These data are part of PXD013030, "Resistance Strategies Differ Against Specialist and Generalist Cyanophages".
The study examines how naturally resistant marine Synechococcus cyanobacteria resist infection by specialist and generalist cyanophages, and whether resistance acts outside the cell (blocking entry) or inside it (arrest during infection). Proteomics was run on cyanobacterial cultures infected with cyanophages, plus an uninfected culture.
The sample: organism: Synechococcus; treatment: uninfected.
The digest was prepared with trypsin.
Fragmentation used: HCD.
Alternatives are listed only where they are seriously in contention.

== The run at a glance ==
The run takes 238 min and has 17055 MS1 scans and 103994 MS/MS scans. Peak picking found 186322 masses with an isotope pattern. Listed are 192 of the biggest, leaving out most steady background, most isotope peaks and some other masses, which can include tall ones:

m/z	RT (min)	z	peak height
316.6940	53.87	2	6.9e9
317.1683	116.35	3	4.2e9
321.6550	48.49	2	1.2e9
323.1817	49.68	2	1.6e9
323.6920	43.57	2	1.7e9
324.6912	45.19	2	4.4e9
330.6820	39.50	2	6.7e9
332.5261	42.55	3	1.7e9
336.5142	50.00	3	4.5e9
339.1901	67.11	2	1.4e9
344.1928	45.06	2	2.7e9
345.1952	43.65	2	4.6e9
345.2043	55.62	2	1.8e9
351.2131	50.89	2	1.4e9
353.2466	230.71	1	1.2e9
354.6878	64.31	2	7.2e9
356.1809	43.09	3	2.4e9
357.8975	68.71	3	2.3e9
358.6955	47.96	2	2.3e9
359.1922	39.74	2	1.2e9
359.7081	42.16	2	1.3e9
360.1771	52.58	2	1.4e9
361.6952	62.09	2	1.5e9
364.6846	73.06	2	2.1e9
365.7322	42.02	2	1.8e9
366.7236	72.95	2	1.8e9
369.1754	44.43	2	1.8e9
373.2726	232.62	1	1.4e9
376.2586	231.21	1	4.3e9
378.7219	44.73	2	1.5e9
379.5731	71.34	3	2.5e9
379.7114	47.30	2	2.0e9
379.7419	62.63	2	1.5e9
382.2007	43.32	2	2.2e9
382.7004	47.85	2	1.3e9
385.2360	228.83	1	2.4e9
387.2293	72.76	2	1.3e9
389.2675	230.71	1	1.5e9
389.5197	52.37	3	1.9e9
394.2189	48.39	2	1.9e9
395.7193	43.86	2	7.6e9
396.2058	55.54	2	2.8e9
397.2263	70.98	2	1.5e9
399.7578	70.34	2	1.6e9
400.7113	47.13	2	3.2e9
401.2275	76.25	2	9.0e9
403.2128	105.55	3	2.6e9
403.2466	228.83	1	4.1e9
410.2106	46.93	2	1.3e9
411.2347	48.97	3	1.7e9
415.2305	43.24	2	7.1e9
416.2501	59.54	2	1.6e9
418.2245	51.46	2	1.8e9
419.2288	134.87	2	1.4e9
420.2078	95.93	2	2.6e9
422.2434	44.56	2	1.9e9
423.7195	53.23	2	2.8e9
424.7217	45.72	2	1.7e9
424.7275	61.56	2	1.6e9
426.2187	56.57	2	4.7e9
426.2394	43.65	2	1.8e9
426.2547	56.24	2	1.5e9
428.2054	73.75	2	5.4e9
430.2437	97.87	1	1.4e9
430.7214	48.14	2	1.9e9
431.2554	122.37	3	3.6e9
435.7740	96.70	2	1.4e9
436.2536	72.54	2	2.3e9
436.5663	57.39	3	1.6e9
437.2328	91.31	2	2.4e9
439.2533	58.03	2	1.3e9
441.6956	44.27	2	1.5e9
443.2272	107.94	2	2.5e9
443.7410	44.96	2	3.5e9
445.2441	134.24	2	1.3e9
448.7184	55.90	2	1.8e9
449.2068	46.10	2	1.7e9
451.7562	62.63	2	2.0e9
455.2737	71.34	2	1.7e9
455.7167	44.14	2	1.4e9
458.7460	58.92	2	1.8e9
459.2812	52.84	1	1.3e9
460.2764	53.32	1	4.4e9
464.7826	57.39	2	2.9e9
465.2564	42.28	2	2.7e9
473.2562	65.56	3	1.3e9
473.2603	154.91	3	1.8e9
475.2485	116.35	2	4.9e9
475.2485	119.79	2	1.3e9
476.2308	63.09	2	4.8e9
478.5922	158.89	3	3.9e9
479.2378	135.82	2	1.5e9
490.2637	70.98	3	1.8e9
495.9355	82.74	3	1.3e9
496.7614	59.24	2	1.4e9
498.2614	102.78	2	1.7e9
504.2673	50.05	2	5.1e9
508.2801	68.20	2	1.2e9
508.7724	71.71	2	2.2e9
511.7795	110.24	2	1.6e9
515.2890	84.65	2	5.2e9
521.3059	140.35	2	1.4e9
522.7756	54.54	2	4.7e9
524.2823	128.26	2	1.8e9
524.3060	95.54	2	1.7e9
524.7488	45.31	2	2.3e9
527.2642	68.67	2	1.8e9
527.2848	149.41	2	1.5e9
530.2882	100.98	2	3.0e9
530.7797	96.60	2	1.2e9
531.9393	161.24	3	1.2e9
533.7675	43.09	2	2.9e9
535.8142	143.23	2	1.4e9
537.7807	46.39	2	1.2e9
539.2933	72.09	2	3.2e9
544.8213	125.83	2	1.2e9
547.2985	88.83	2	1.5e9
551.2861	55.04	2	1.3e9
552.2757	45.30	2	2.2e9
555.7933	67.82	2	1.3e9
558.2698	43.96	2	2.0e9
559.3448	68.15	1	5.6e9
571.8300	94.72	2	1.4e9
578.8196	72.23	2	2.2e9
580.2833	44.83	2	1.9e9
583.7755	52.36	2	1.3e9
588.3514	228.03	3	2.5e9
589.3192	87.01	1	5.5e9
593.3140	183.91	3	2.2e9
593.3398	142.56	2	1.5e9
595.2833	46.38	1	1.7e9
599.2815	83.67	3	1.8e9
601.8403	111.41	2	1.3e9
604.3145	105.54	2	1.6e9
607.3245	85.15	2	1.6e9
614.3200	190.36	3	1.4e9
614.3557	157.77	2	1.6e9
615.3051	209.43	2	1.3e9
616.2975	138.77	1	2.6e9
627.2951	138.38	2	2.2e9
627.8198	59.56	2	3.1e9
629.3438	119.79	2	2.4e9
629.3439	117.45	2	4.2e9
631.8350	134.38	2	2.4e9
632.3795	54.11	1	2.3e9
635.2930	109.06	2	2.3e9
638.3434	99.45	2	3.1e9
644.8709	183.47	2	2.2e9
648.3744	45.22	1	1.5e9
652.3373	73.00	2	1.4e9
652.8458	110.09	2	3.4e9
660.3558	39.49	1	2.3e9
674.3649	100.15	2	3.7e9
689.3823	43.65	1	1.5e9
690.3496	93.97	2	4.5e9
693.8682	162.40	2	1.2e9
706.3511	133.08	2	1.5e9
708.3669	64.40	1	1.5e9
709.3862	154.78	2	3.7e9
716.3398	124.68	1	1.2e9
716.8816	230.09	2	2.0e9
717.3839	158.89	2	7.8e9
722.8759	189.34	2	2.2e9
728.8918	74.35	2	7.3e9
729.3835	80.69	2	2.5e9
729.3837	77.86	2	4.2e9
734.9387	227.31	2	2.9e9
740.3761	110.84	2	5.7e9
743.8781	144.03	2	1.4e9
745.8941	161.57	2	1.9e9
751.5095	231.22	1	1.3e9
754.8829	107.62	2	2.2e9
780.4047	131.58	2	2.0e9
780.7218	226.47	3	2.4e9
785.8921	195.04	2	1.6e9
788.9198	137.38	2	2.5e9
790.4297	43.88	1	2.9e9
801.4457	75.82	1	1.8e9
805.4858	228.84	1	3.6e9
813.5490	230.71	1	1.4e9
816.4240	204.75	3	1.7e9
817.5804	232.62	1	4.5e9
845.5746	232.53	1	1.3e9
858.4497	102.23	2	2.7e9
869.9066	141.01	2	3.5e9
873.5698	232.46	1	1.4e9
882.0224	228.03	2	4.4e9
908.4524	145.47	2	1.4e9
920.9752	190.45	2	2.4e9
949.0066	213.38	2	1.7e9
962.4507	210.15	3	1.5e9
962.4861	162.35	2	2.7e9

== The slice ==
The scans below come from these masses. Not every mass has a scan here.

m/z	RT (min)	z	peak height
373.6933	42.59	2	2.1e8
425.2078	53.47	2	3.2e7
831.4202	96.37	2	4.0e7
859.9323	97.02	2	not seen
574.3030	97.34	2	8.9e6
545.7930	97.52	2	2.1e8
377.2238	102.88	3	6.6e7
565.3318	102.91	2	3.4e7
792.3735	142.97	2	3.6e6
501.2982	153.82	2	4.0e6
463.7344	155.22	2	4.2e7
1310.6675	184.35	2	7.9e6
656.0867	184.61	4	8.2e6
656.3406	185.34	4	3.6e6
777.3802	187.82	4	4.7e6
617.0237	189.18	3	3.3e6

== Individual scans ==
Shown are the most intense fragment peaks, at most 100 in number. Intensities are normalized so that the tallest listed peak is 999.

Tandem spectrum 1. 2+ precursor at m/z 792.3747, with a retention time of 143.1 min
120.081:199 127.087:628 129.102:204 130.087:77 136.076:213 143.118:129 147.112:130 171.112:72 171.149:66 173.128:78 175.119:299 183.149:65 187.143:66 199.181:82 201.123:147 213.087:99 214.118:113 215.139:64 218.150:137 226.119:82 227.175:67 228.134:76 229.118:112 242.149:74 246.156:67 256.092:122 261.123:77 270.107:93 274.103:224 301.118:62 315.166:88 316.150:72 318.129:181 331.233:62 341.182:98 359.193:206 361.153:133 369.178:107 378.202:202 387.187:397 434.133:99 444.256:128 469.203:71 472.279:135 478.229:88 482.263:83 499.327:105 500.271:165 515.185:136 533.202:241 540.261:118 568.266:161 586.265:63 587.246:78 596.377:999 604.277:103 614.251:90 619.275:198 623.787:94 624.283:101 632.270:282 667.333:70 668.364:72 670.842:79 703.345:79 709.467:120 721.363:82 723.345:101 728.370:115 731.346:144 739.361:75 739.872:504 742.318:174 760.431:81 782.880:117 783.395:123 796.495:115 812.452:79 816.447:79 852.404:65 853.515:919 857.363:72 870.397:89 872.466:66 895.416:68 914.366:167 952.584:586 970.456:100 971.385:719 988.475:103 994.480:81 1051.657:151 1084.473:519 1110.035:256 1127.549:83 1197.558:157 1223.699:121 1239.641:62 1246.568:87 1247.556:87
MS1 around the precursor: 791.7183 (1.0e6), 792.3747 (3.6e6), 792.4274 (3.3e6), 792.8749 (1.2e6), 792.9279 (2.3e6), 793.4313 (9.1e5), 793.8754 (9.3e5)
Peptide: GTDIILGGN[Deamidated]SDYMAR (near certain, 98%)
Fragment annotation:
y9	971.385
y10	1084.473
b4	387.187
y1	175.119
b3	274.103
immonium Y	136.076
a4	359.193
y6	742.318
y8	914.366
b5	500.271
y11	1197.558
a5	472.279
b3-H2O	256.092
y4	540.261
b4-H2O	369.178
b5-H2O	482.263
int(LGG)	228.134
y2	246.156

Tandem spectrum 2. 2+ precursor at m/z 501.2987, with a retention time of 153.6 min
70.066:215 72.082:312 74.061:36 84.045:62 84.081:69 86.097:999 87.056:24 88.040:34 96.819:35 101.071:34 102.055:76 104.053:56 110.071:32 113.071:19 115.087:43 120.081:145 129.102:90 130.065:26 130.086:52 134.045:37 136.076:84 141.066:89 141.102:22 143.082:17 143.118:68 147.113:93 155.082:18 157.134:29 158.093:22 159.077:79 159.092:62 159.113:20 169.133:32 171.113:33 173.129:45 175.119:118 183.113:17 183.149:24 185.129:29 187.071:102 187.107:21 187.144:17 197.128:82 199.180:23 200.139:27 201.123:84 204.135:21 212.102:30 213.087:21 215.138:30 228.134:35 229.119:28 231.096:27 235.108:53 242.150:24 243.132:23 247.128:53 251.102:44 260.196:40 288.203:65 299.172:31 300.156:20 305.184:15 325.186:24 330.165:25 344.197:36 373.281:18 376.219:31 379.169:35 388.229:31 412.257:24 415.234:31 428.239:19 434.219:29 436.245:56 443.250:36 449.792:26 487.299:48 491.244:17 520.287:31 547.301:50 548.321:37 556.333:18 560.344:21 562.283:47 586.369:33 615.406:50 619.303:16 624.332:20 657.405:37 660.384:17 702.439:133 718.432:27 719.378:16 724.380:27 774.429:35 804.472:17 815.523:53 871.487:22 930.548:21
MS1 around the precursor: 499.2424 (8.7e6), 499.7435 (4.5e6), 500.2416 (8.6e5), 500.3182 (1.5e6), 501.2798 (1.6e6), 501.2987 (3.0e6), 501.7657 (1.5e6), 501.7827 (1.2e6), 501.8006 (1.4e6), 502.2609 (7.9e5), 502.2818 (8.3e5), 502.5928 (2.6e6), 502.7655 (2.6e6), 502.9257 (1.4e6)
Peptide: ADLSLELIK (near certain, 99%)
Fragment annotation:
immonium L/I	86.097
y6	702.439
b2	187.071
y1	147.113
y1-H2O	129.102
a2	159.077
immonium E	102.055
immonium K-NH3	84.081
immonium E-H2O	84.045
y7	815.523
y1-NH3	130.086
y5	615.406
y2	260.196
int(LSLE)	443.250
immonium D	88.040
b7-H2O	724.380
int(SLE)	330.165
y8	930.548
b3	300.156
y3	373.281

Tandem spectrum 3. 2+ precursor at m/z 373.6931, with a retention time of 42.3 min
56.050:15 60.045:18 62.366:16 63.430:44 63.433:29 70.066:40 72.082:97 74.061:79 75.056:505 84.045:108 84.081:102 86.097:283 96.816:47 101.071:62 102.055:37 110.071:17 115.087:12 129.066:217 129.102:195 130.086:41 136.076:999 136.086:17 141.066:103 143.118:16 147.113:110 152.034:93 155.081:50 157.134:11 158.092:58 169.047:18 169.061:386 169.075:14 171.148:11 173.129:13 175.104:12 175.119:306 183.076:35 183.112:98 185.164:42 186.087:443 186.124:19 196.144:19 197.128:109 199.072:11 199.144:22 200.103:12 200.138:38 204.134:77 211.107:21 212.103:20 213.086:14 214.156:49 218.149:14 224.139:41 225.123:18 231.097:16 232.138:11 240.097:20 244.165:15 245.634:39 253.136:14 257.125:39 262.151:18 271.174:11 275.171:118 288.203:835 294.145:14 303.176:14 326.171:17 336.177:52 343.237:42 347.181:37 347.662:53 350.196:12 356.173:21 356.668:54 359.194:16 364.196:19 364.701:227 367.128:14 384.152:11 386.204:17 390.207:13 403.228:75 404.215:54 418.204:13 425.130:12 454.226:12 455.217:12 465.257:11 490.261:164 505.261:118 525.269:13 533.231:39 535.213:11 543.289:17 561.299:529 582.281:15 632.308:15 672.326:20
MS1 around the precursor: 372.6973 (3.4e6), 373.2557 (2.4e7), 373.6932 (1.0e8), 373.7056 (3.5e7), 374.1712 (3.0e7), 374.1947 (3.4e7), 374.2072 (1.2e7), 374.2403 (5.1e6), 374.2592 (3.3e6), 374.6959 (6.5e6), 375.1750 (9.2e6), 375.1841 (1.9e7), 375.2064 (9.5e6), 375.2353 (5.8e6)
Peptide: GQASDIR (toss-up, 50%) or GQASDLR (toss-up, 50%)
The I/L forms fit the peaks equally well.
Fragment annotation under the best match:
y2	288.203
y5	561.299
b2	186.087
b2-NH3	169.061
y1	175.119
immonium L/I	86.097
y4	490.261
immonium Q-NH3	84.045
y3	403.228
immonium Q	101.071
a2	158.092
y6-H2O 2+	336.177
y4 2+	245.634
b3	257.125
b3-NH3	240.097
y6-NH3	672.326
immonium S	60.045
y5-H2O	543.289
y3-NH3	386.204
int(QA)	200.103
y2-NH3	271.174

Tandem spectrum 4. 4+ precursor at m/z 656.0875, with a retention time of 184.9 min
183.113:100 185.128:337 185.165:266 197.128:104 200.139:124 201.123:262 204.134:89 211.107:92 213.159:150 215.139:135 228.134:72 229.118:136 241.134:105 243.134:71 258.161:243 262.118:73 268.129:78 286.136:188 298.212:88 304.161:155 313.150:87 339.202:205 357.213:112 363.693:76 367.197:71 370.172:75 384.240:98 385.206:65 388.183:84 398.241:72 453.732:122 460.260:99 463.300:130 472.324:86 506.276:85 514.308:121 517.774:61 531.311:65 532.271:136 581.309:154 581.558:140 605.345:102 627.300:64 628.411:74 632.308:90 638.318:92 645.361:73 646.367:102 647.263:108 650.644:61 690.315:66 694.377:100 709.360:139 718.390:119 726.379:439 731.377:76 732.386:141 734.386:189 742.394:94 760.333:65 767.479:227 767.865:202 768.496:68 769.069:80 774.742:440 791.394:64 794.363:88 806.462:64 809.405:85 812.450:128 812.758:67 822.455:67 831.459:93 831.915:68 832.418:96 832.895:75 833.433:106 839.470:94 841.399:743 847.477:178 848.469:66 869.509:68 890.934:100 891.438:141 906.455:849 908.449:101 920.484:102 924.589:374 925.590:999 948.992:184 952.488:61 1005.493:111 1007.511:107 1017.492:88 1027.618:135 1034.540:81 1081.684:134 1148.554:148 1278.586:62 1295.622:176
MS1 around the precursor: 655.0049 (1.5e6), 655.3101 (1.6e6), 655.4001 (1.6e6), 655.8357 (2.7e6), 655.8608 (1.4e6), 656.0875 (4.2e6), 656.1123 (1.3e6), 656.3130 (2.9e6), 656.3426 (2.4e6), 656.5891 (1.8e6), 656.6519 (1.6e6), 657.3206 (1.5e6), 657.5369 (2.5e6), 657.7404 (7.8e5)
Peptide: VIEAGANAIVSGSGVFNQPDYAEAIK picked at isotope +1 (very likely, 90%)
Fragment annotation:
y8	906.455
b8	726.379
a2	185.165
y11	1295.622
b2	213.159
y10	1148.554
y17 2+	891.438
b8-NH3	709.360
y8 2+	453.732
int(IVSG)	357.213
int(PDYAEA)	647.263
y6	694.377
b9	839.470
b7-NH3	638.318
y9-NH3	1017.492
y7	809.405
y16-H2O 2+	832.895
int(NAIV)	398.241
y5	531.311
int(AEAI)	385.206
y7-H2O	791.394
y11-NH3	1278.586

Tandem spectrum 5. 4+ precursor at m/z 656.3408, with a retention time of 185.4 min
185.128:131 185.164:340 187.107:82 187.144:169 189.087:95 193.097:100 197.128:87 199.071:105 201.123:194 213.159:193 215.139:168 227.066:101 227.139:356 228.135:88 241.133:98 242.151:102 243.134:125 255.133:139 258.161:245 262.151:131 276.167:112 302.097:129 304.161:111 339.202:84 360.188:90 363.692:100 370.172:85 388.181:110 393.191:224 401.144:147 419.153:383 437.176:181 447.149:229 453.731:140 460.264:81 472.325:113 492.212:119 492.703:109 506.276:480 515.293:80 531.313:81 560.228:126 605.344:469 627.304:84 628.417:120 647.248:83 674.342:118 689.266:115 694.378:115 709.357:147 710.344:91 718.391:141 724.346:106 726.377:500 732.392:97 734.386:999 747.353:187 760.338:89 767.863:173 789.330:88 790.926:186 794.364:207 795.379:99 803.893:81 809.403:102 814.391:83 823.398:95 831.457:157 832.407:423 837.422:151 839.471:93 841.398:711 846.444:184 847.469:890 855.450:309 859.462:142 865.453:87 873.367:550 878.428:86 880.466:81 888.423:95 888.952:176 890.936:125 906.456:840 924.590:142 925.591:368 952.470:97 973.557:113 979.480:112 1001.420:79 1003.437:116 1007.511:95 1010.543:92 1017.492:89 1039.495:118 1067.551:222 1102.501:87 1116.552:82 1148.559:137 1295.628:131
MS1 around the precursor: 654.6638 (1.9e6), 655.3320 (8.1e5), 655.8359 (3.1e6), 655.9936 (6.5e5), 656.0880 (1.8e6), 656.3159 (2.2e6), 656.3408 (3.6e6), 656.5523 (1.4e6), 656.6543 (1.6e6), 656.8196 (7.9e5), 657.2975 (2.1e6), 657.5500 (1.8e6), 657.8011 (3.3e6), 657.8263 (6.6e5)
Peptide: VIEAGANAIVSGSGVFNQPDYAEAIK picked at isotope +2 (very likely, 90%)
Fragment annotation:
y8	906.456
b8	726.377
a2	185.164
b2	213.159
b8-NH3	709.357
y8 2+	453.731
y10	1148.559
y11	1295.628
y6	694.378
y7	809.403
y9-NH3	1017.492
y5	531.313

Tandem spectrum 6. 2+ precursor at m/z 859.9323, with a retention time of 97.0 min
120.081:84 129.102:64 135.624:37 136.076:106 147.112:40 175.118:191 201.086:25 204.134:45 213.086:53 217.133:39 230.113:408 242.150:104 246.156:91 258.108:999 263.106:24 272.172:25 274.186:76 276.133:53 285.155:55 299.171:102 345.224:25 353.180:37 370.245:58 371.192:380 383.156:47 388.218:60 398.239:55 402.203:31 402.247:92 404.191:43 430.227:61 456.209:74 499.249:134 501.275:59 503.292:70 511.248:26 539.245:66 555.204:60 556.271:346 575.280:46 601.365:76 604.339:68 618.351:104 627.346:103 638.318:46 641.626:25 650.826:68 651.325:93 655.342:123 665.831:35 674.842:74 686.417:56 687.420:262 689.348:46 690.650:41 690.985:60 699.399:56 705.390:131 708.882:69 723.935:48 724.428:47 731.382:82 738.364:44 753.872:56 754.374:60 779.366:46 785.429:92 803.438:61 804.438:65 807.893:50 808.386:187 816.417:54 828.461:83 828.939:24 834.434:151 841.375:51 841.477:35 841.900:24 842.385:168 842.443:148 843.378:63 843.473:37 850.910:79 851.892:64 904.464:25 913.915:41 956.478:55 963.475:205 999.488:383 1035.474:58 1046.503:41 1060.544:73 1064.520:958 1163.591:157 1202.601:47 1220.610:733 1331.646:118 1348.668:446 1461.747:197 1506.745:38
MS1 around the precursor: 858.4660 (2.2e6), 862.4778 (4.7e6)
Peptide: [Carbamidomethyl]-AEIQGVTEETTTGVAR (toss-up, 55%) or AE[Carbamidomethyl]IQGVTEETTTGVAR (long shot, 15%)
The site of the modification is ambiguous.
Fragment annotation under the best match:
b2	258.108
y10	1064.520
y12	1220.610
y13	1348.668
a2	230.113
b3	371.192
b5	556.271
y9	963.475
y14	1461.747
y1	175.118
y11	1163.591
y8	834.434
b4	499.249
y7	705.390
b6	655.342
y13-NH3	1331.646
int(IQ)	242.150
a6	627.346
int(IQG)	299.171
y4	402.247
y2	246.156
y14 2+	731.382
y13 2+	674.842
y5	503.292
y6	604.339
b5-NH3	539.245
int(QGV)	285.155
int(IQGV)	398.239
y8-H2O	816.417
y12-H2O	1202.601
b6-NH3	638.318
y10-H2O	1046.503
b3-H2O	353.180
y13-H2O 2+	665.831
y3	345.224

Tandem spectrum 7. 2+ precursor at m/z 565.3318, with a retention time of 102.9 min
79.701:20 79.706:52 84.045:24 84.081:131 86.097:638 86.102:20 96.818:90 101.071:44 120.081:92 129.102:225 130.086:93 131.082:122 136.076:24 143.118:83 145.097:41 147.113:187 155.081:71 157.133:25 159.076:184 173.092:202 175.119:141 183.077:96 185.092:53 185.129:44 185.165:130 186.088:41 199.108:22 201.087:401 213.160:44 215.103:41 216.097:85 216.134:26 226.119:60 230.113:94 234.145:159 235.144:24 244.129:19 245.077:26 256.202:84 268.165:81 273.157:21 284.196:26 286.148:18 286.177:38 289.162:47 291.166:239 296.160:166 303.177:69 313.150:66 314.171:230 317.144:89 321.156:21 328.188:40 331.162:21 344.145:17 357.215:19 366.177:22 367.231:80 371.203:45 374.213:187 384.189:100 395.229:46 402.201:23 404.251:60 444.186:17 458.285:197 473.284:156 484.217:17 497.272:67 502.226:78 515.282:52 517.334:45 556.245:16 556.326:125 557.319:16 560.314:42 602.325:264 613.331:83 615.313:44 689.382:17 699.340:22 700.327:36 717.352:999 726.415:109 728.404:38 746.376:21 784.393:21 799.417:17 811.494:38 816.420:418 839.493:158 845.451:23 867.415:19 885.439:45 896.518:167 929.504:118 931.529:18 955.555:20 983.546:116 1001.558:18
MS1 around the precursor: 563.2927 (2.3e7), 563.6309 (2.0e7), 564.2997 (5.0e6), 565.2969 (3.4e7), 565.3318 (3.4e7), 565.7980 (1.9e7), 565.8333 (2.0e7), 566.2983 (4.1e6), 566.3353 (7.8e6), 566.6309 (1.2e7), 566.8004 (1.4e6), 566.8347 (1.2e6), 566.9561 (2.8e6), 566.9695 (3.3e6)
Peptide: VDRLELLGSK (near certain, 99%)
Fragment annotation:
immonium L/I	86.097
y3	291.166
y1-H2O	129.102
y8 2+	458.285
y1	147.113
b8	896.518
y2	234.145
b7	839.493
immonium K-NH3	84.081
parent-H2O 2+	556.326
b9	983.546
b6	726.415
y1-NH3	130.086
b5	613.331
y4	404.251
y5	517.334
b3	371.203
b2	215.103
int(LLG)	284.196
y2-H2O	216.134
immonium E-H2O	84.045
y3-H2O	273.157
a9	955.555
Likely interfering peptide: EALVDEVAQR (2+), giving y1 175.119, b2 201.087, y2 303.177, b3 314.171, y3 374.213, y4 473.284, y5 602.325, y6 717.352, y7 816.420, y8 929.504

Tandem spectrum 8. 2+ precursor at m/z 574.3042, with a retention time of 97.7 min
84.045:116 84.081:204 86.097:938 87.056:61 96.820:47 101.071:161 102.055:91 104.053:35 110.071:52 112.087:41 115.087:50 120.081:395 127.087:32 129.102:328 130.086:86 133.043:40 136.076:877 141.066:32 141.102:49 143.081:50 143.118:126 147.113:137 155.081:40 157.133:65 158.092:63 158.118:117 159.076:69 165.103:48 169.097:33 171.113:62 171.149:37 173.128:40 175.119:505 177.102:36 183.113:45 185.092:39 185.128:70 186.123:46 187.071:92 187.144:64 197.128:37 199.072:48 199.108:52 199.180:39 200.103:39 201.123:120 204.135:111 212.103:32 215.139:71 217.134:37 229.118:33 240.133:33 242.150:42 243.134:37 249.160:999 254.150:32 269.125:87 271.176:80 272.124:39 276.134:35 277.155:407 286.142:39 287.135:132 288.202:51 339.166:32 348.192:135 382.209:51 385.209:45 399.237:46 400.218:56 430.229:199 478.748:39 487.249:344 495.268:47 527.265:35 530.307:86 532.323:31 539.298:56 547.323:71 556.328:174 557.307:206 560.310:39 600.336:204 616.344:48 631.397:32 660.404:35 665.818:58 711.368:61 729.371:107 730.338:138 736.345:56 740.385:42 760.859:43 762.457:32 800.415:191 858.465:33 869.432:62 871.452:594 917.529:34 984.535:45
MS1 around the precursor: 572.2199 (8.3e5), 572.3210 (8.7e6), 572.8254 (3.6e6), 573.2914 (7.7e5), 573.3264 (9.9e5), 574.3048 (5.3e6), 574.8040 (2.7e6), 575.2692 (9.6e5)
Peptide: YLAAELGPE[Carbamidomethyl]K (likely, 75%)
Fragment annotation:
a2	249.160
immonium L/I	86.097
immonium Y	136.076
y8	871.452
b2	277.155
y4	487.249
y1-H2O	129.102
immonium K-NH3	84.081
y5	600.336
y3	430.229
y7	800.415
y1	147.113
b3	348.192
int(LG-CO)	143.118
immonium E-H2O	84.045
y6	729.371
immonium E	102.055
y1-NH3	130.086
int(EL-CO)	215.139
int(LA)	185.128
int(LA-CO)	157.133
int(LG)	171.113
y6-H2O	711.368
int(AA-CO)	115.087
int(AA)	143.081
int(LAAE)	385.209
y9	984.535
int(GP)	155.081
int(AAE)	272.124
int(EL)	243.134
int(GP-CO)	127.087

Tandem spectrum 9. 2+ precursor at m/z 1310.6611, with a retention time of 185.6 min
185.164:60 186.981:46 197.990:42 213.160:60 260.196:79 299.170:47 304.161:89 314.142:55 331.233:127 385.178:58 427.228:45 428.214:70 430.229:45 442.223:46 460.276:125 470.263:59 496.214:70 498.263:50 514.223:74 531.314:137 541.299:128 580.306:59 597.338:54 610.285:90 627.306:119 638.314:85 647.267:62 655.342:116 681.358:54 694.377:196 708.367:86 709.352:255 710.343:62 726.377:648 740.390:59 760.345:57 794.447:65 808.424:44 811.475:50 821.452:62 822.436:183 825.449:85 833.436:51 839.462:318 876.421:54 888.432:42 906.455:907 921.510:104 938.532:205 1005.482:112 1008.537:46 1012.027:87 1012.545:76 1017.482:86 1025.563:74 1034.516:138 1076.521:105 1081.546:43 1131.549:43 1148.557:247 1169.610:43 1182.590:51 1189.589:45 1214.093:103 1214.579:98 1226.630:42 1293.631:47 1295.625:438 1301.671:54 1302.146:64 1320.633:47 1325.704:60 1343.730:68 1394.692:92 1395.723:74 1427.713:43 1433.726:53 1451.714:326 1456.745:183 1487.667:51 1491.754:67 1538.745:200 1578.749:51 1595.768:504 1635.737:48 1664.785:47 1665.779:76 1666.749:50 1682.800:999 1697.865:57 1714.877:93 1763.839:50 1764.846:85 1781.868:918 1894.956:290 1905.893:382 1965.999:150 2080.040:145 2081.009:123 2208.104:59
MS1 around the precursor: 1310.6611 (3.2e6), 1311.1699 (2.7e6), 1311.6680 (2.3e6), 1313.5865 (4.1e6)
Peptide: VIEAGANAIVSGSGVFNQPDYAEAIK (near certain, 99%)
Fragment annotation:
y16	1682.800
y17	1781.868
y8	906.455
b8	726.377
y15	1595.768
y11	1295.625
y13	1451.714
b9	839.462
y18	1894.956
b8-NH3	709.352
y10	1148.557
b10	938.532
y14	1538.745
y6	694.377
b9-NH3	822.436
y19	1965.999
y20	2080.040
y9	1034.516
y5	531.314
b6	541.299
y3	331.233
y4	460.276
b7	655.342
b10-NH3	921.510
b18	1714.877
y12	1394.692
b8-H2O	708.367
y9-NH3	1017.482
b7-NH3	638.314
y17-NH3	1764.846
y2	260.196
y16-NH3	1665.779
b11	1025.563
parent-NH3 2+	1302.146
int(PDYAEA)	647.267
b9-H2O	821.452
b15	1325.704
b2	213.160
a2	185.164
y22	2208.104
b5	470.263
parent-H2O 2+	1301.671
y15-NH3	1578.749
int(NAI)	299.170
y16-H2O	1664.785
b11-NH3	1008.537
b13	1169.610
b14	1226.630

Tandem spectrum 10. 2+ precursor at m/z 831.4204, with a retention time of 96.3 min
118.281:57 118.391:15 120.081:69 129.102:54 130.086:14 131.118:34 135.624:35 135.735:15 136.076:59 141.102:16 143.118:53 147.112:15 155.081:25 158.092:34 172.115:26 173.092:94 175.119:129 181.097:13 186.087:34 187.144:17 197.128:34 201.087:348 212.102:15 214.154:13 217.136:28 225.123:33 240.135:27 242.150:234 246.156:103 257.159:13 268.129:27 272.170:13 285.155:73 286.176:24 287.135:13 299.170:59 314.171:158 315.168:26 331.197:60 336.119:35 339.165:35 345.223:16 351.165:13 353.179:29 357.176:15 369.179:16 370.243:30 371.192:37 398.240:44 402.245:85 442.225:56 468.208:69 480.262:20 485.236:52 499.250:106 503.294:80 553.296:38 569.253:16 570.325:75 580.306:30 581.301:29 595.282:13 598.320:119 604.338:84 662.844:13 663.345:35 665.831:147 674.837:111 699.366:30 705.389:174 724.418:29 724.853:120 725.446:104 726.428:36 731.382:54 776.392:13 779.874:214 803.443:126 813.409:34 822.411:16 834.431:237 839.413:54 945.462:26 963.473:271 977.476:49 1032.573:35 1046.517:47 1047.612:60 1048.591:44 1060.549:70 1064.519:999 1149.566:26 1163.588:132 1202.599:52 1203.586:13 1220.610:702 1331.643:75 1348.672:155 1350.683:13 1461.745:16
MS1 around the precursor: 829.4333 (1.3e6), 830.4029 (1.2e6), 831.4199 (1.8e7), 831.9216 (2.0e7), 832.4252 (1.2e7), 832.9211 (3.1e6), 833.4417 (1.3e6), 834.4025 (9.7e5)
Peptide: AEIQGVTEETTTGVAR (near certain, 99%)
Fragment annotation:
y10	1064.519
y12	1220.610
b2	201.087
y9	963.473
y8	834.431
int(IQ)	242.150
y7	705.389
b3	314.171
y13	1348.672
y13-H2O 2+	665.831
y11	1163.588
y1	175.119
b6	598.320
y13 2+	674.837
b5	499.250
y2	246.156
a2	173.092
y4	402.245
y6	604.338
y5	503.294
y13-NH3	1331.643
a6	570.325
int(QGV)	285.155
int(IQG)	299.170
b4	442.225
y14 2+	731.382
y12-H2O	1202.599
y10-H2O	1046.517
int(IQGV)	398.240
int(EIQ)	371.192
int(QG)	186.087
y1-NH3	158.092
b7	699.366
b6-H2O	580.306
int(EIQ-H2O)	353.179
y9-H2O	945.462
a3	286.176
y3	345.223
y14	1461.745
parent-H2O 2+	822.411
y12-NH3	1203.586
int(IQ-CO)	214.154

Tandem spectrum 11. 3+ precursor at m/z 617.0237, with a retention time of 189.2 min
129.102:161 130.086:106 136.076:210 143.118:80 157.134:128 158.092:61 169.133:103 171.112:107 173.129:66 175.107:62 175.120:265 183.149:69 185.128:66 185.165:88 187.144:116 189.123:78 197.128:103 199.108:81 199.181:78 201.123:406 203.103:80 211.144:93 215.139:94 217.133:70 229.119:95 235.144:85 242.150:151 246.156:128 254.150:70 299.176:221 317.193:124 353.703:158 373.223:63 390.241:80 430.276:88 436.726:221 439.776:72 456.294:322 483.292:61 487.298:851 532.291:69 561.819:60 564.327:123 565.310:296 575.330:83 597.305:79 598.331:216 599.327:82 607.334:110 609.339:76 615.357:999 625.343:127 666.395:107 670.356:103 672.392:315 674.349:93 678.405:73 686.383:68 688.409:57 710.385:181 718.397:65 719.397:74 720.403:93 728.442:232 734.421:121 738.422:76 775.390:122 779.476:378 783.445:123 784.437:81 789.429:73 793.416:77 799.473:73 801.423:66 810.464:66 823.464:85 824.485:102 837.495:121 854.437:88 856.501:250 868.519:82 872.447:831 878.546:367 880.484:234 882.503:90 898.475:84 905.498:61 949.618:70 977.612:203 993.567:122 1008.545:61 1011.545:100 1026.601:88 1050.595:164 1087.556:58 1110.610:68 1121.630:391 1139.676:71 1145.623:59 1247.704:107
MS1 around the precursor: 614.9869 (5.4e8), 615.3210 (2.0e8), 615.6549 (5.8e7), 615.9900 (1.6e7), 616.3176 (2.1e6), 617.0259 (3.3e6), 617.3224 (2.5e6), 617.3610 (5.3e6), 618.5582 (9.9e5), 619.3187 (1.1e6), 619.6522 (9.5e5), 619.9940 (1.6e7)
Peptide: EGRPLLLVVPTLEEAGR (very likely, 90%)
Fragment annotation:
y8	872.447
b7	779.476
b8	878.546
y1	175.120
y8 2+	436.726
b9	977.612
y7	775.390
b6	666.395
y6	674.349
y8-H2O	854.437
b7 2+	390.241
b8 2+	439.776
a9	949.618
y1-NH3	158.092

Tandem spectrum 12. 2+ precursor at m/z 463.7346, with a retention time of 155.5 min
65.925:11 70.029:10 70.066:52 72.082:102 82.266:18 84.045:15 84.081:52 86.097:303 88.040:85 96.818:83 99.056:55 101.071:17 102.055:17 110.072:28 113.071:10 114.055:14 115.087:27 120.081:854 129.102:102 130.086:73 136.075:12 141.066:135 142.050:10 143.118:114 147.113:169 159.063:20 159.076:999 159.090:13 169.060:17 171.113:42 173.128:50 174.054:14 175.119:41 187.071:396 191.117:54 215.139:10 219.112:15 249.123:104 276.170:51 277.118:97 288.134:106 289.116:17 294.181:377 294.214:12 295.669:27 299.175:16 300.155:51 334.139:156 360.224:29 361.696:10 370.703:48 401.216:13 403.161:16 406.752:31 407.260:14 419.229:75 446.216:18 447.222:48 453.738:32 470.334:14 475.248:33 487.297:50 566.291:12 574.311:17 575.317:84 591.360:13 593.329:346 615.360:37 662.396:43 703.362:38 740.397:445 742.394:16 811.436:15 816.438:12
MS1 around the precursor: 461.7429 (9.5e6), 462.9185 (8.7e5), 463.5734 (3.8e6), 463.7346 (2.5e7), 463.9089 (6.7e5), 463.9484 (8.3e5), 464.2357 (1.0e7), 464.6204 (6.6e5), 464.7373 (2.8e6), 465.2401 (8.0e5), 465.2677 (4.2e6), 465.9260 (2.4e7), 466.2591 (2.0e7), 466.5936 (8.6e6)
Peptide: DAFEGIFK (near certain, 99%)
Fragment annotation:
a2	159.076
immonium F	120.081
y6	740.397
b2	187.071
y2	294.181
y5	593.329
immonium L/I	86.097
y1	147.113
b3	334.139
int(GI-CO)	143.118
int(FE-CO)	249.123
y1-H2O	129.102
int(FE)	277.118
a1	88.040
y5-H2O	575.317
y1-NH3	130.086
int(AF-CO)	191.117
immonium K-NH3	84.081
int(EGI)	300.155
y2-H2O	276.170
y6 2+	370.703
int(FEGI)	447.222
int(GI)	171.113
b2-H2O	169.060
immonium E	102.055
immonium E-H2O	84.045
int(AF)	219.112
y7	811.436
y3	407.260
y6-H2O 2+	361.696

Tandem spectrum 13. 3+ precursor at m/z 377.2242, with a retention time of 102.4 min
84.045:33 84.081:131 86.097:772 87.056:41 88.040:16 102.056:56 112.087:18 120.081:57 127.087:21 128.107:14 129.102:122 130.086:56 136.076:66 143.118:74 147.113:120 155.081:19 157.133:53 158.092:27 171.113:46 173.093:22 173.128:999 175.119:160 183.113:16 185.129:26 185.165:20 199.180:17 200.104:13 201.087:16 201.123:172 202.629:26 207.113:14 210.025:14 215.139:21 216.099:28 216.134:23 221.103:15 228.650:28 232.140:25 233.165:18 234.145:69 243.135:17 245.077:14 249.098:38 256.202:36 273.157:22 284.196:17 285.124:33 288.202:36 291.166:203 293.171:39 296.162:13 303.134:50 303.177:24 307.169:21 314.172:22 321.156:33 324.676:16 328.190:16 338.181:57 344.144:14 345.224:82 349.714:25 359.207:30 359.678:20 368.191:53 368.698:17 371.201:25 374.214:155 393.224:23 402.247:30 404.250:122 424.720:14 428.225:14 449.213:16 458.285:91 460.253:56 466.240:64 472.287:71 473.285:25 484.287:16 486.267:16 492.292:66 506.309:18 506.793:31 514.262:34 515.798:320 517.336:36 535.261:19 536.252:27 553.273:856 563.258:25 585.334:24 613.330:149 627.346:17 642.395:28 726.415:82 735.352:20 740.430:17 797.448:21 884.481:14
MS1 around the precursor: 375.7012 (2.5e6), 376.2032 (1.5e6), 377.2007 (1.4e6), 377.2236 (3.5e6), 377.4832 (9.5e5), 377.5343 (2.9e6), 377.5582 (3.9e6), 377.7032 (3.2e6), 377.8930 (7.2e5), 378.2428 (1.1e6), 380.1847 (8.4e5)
The same neutral mass as scan 7, at another charge. Shared peaks include that scan's b5, b6, y1, y2, y3, y4, y5 and y8 2+.
Peptide: VDRLELLGSK (near certain, 99%)
Fragment annotation:
immonium L/I	86.097
y9 2+	515.798
y3	291.166
b5	613.330
immonium K-NH3	84.081
y4	404.250
y1-H2O	129.102
y1	147.113
y8 2+	458.285
b6	726.415
y2	234.145
y1-NH3	130.086
immonium E	102.056
y5	517.336
int(DRLE)	514.262
immonium E-H2O	84.045
y9-H2O 2+	506.793
y4 2+	202.629
b3	371.201
a5	585.334
y2-H2O	216.134
y3-H2O	273.157
b5 2+	307.169
immonium R-NH3	112.087
int(LLG)	284.196
b4	484.287
immonium D	88.040

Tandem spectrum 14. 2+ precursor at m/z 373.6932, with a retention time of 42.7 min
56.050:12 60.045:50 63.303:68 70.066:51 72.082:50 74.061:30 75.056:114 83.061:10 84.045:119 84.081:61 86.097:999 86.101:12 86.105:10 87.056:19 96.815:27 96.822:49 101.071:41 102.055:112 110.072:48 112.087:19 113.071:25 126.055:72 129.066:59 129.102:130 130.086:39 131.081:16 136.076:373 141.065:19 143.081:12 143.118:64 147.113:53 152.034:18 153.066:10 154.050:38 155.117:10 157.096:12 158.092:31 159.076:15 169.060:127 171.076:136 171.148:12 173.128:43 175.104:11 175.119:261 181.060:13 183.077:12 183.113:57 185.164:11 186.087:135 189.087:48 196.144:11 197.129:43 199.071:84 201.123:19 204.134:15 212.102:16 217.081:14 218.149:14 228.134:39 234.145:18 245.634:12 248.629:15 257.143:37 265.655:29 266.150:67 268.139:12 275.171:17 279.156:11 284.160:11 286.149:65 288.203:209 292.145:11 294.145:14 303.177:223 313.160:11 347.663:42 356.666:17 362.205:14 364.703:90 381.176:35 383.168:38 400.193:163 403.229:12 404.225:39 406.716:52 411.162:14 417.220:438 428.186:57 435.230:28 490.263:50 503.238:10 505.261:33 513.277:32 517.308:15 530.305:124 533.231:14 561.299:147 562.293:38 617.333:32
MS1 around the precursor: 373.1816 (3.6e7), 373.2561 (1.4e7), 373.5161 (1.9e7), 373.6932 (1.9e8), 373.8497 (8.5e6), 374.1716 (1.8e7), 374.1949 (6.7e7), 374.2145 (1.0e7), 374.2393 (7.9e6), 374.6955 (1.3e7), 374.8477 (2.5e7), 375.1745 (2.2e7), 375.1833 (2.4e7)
Peptide: GQASDIR (toss-up, 50%) or GQASDLR (toss-up, 50%)
The I/L forms fit the peaks equally well.
Fragment annotation under the best match:
immonium L/I	86.097
y1	175.119
y2	288.203
y5	561.299
b2	186.087
b2-NH3	169.060
immonium Q-NH3	84.045
immonium S	60.045
y4	490.263
immonium Q	101.071
a2	158.092
immonium R-NH3	112.087
y3	403.229
y4 2+	245.634

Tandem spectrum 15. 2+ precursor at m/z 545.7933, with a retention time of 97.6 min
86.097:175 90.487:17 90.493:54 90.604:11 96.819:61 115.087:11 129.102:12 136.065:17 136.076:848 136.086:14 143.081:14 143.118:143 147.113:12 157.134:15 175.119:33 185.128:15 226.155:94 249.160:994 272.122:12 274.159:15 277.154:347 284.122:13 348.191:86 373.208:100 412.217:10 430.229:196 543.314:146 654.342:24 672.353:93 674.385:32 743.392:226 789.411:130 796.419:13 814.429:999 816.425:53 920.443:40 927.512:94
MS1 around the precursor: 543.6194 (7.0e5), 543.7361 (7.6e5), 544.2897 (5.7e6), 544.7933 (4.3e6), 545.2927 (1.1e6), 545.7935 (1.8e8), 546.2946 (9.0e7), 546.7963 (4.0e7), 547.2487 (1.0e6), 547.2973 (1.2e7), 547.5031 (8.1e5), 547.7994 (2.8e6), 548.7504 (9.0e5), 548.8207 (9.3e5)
Peptide: YLAAELGPEK (near certain, 99%)
Fragment annotation:
y8	814.429
a2	249.160
immonium Y	136.076
b2	277.154
y7	743.392
y4	430.229
immonium L/I	86.097
y5	543.314
y3	373.208
y9	927.512
y6	672.353
b3	348.191
y6-H2O	654.342
int(LA)	185.128
int(LA-CO)	157.134
int(AA)	143.081
int(GPE)	284.122
y8-H2O	796.419
y1	147.113
int(AAE)	272.122
y1-H2O	129.102
int(AA-CO)	115.087
y4-H2O	412.217

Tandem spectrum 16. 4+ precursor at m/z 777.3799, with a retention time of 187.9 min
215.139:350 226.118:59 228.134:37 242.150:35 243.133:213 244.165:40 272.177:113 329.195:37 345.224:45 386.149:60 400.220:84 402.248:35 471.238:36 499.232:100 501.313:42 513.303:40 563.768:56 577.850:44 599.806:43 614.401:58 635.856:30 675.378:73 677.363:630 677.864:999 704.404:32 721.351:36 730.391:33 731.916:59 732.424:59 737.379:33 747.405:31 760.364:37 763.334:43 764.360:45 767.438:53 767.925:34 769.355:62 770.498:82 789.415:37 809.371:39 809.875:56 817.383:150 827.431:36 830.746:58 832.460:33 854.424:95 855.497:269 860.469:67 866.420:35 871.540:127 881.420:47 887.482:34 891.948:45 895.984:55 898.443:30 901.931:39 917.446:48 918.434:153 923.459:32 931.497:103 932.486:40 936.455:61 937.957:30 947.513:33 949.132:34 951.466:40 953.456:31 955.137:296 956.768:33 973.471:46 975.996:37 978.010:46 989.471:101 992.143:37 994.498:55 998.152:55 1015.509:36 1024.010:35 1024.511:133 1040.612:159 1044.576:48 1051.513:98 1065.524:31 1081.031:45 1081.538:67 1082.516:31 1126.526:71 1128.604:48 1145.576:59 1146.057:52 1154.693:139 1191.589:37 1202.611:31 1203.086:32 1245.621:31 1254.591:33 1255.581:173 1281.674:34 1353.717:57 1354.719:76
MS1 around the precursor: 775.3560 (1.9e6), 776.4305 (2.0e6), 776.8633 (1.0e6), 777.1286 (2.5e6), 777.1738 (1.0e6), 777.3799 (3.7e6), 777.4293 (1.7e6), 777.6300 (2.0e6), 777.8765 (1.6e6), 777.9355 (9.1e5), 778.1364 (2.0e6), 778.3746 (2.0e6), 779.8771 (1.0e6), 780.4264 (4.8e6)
Peptide: LEGGGMASLELHEEIVSVQHATPEMDVAR picked at isotope +1 (very likely, 90%)
Fragment annotation:
a2	215.139
y27 3+	955.137
b2	243.133
y8	918.434
y7	817.383
y18 2+	1024.511
y9	989.471
y23 3+	854.424
y10	1126.526
y19 2+ isotope	1081.538
y20 2+	1145.576
y22 3+	830.746
y10 2+	563.768
y28 3+	998.152
b18-H2O 2+	917.446
y3	345.224
y19 2+	1081.031
y18-H2O 2+	1015.509
y11	1254.591
y22 2+	1245.621

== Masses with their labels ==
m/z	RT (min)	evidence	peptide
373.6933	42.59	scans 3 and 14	GQASDIR (I or L uncertain)
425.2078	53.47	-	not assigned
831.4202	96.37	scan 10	AEIQGVTEETTTGVAR
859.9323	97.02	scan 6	[Carbamidomethyl]-AEIQGVTEETTTGVAR (uncertain)
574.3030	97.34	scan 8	YLAAELGPE[Carbamidomethyl]K (uncertain)
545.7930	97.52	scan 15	YLAAELGPEK
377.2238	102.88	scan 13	VDRLELLGSK
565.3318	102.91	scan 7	VDRLELLGSK
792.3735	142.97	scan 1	GTDIILGGN[Deamidated]SDYMAR
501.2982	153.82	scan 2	ADLSLELIK
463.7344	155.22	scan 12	DAFEGIFK
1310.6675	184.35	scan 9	VIEAGANAIVSGSGVFNQPDYAEAIK
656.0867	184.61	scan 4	VIEAGANAIVSGSGVFNQPDYAEAIK picked at isotope +1
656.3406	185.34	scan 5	VIEAGANAIVSGSGVFNQPDYAEAIK picked at isotope +2
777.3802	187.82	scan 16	LEGGGMASLELHEEIVSVQHATPEMDVAR picked at isotope +1
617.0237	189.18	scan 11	EGRPLLLVVPTLEEAGR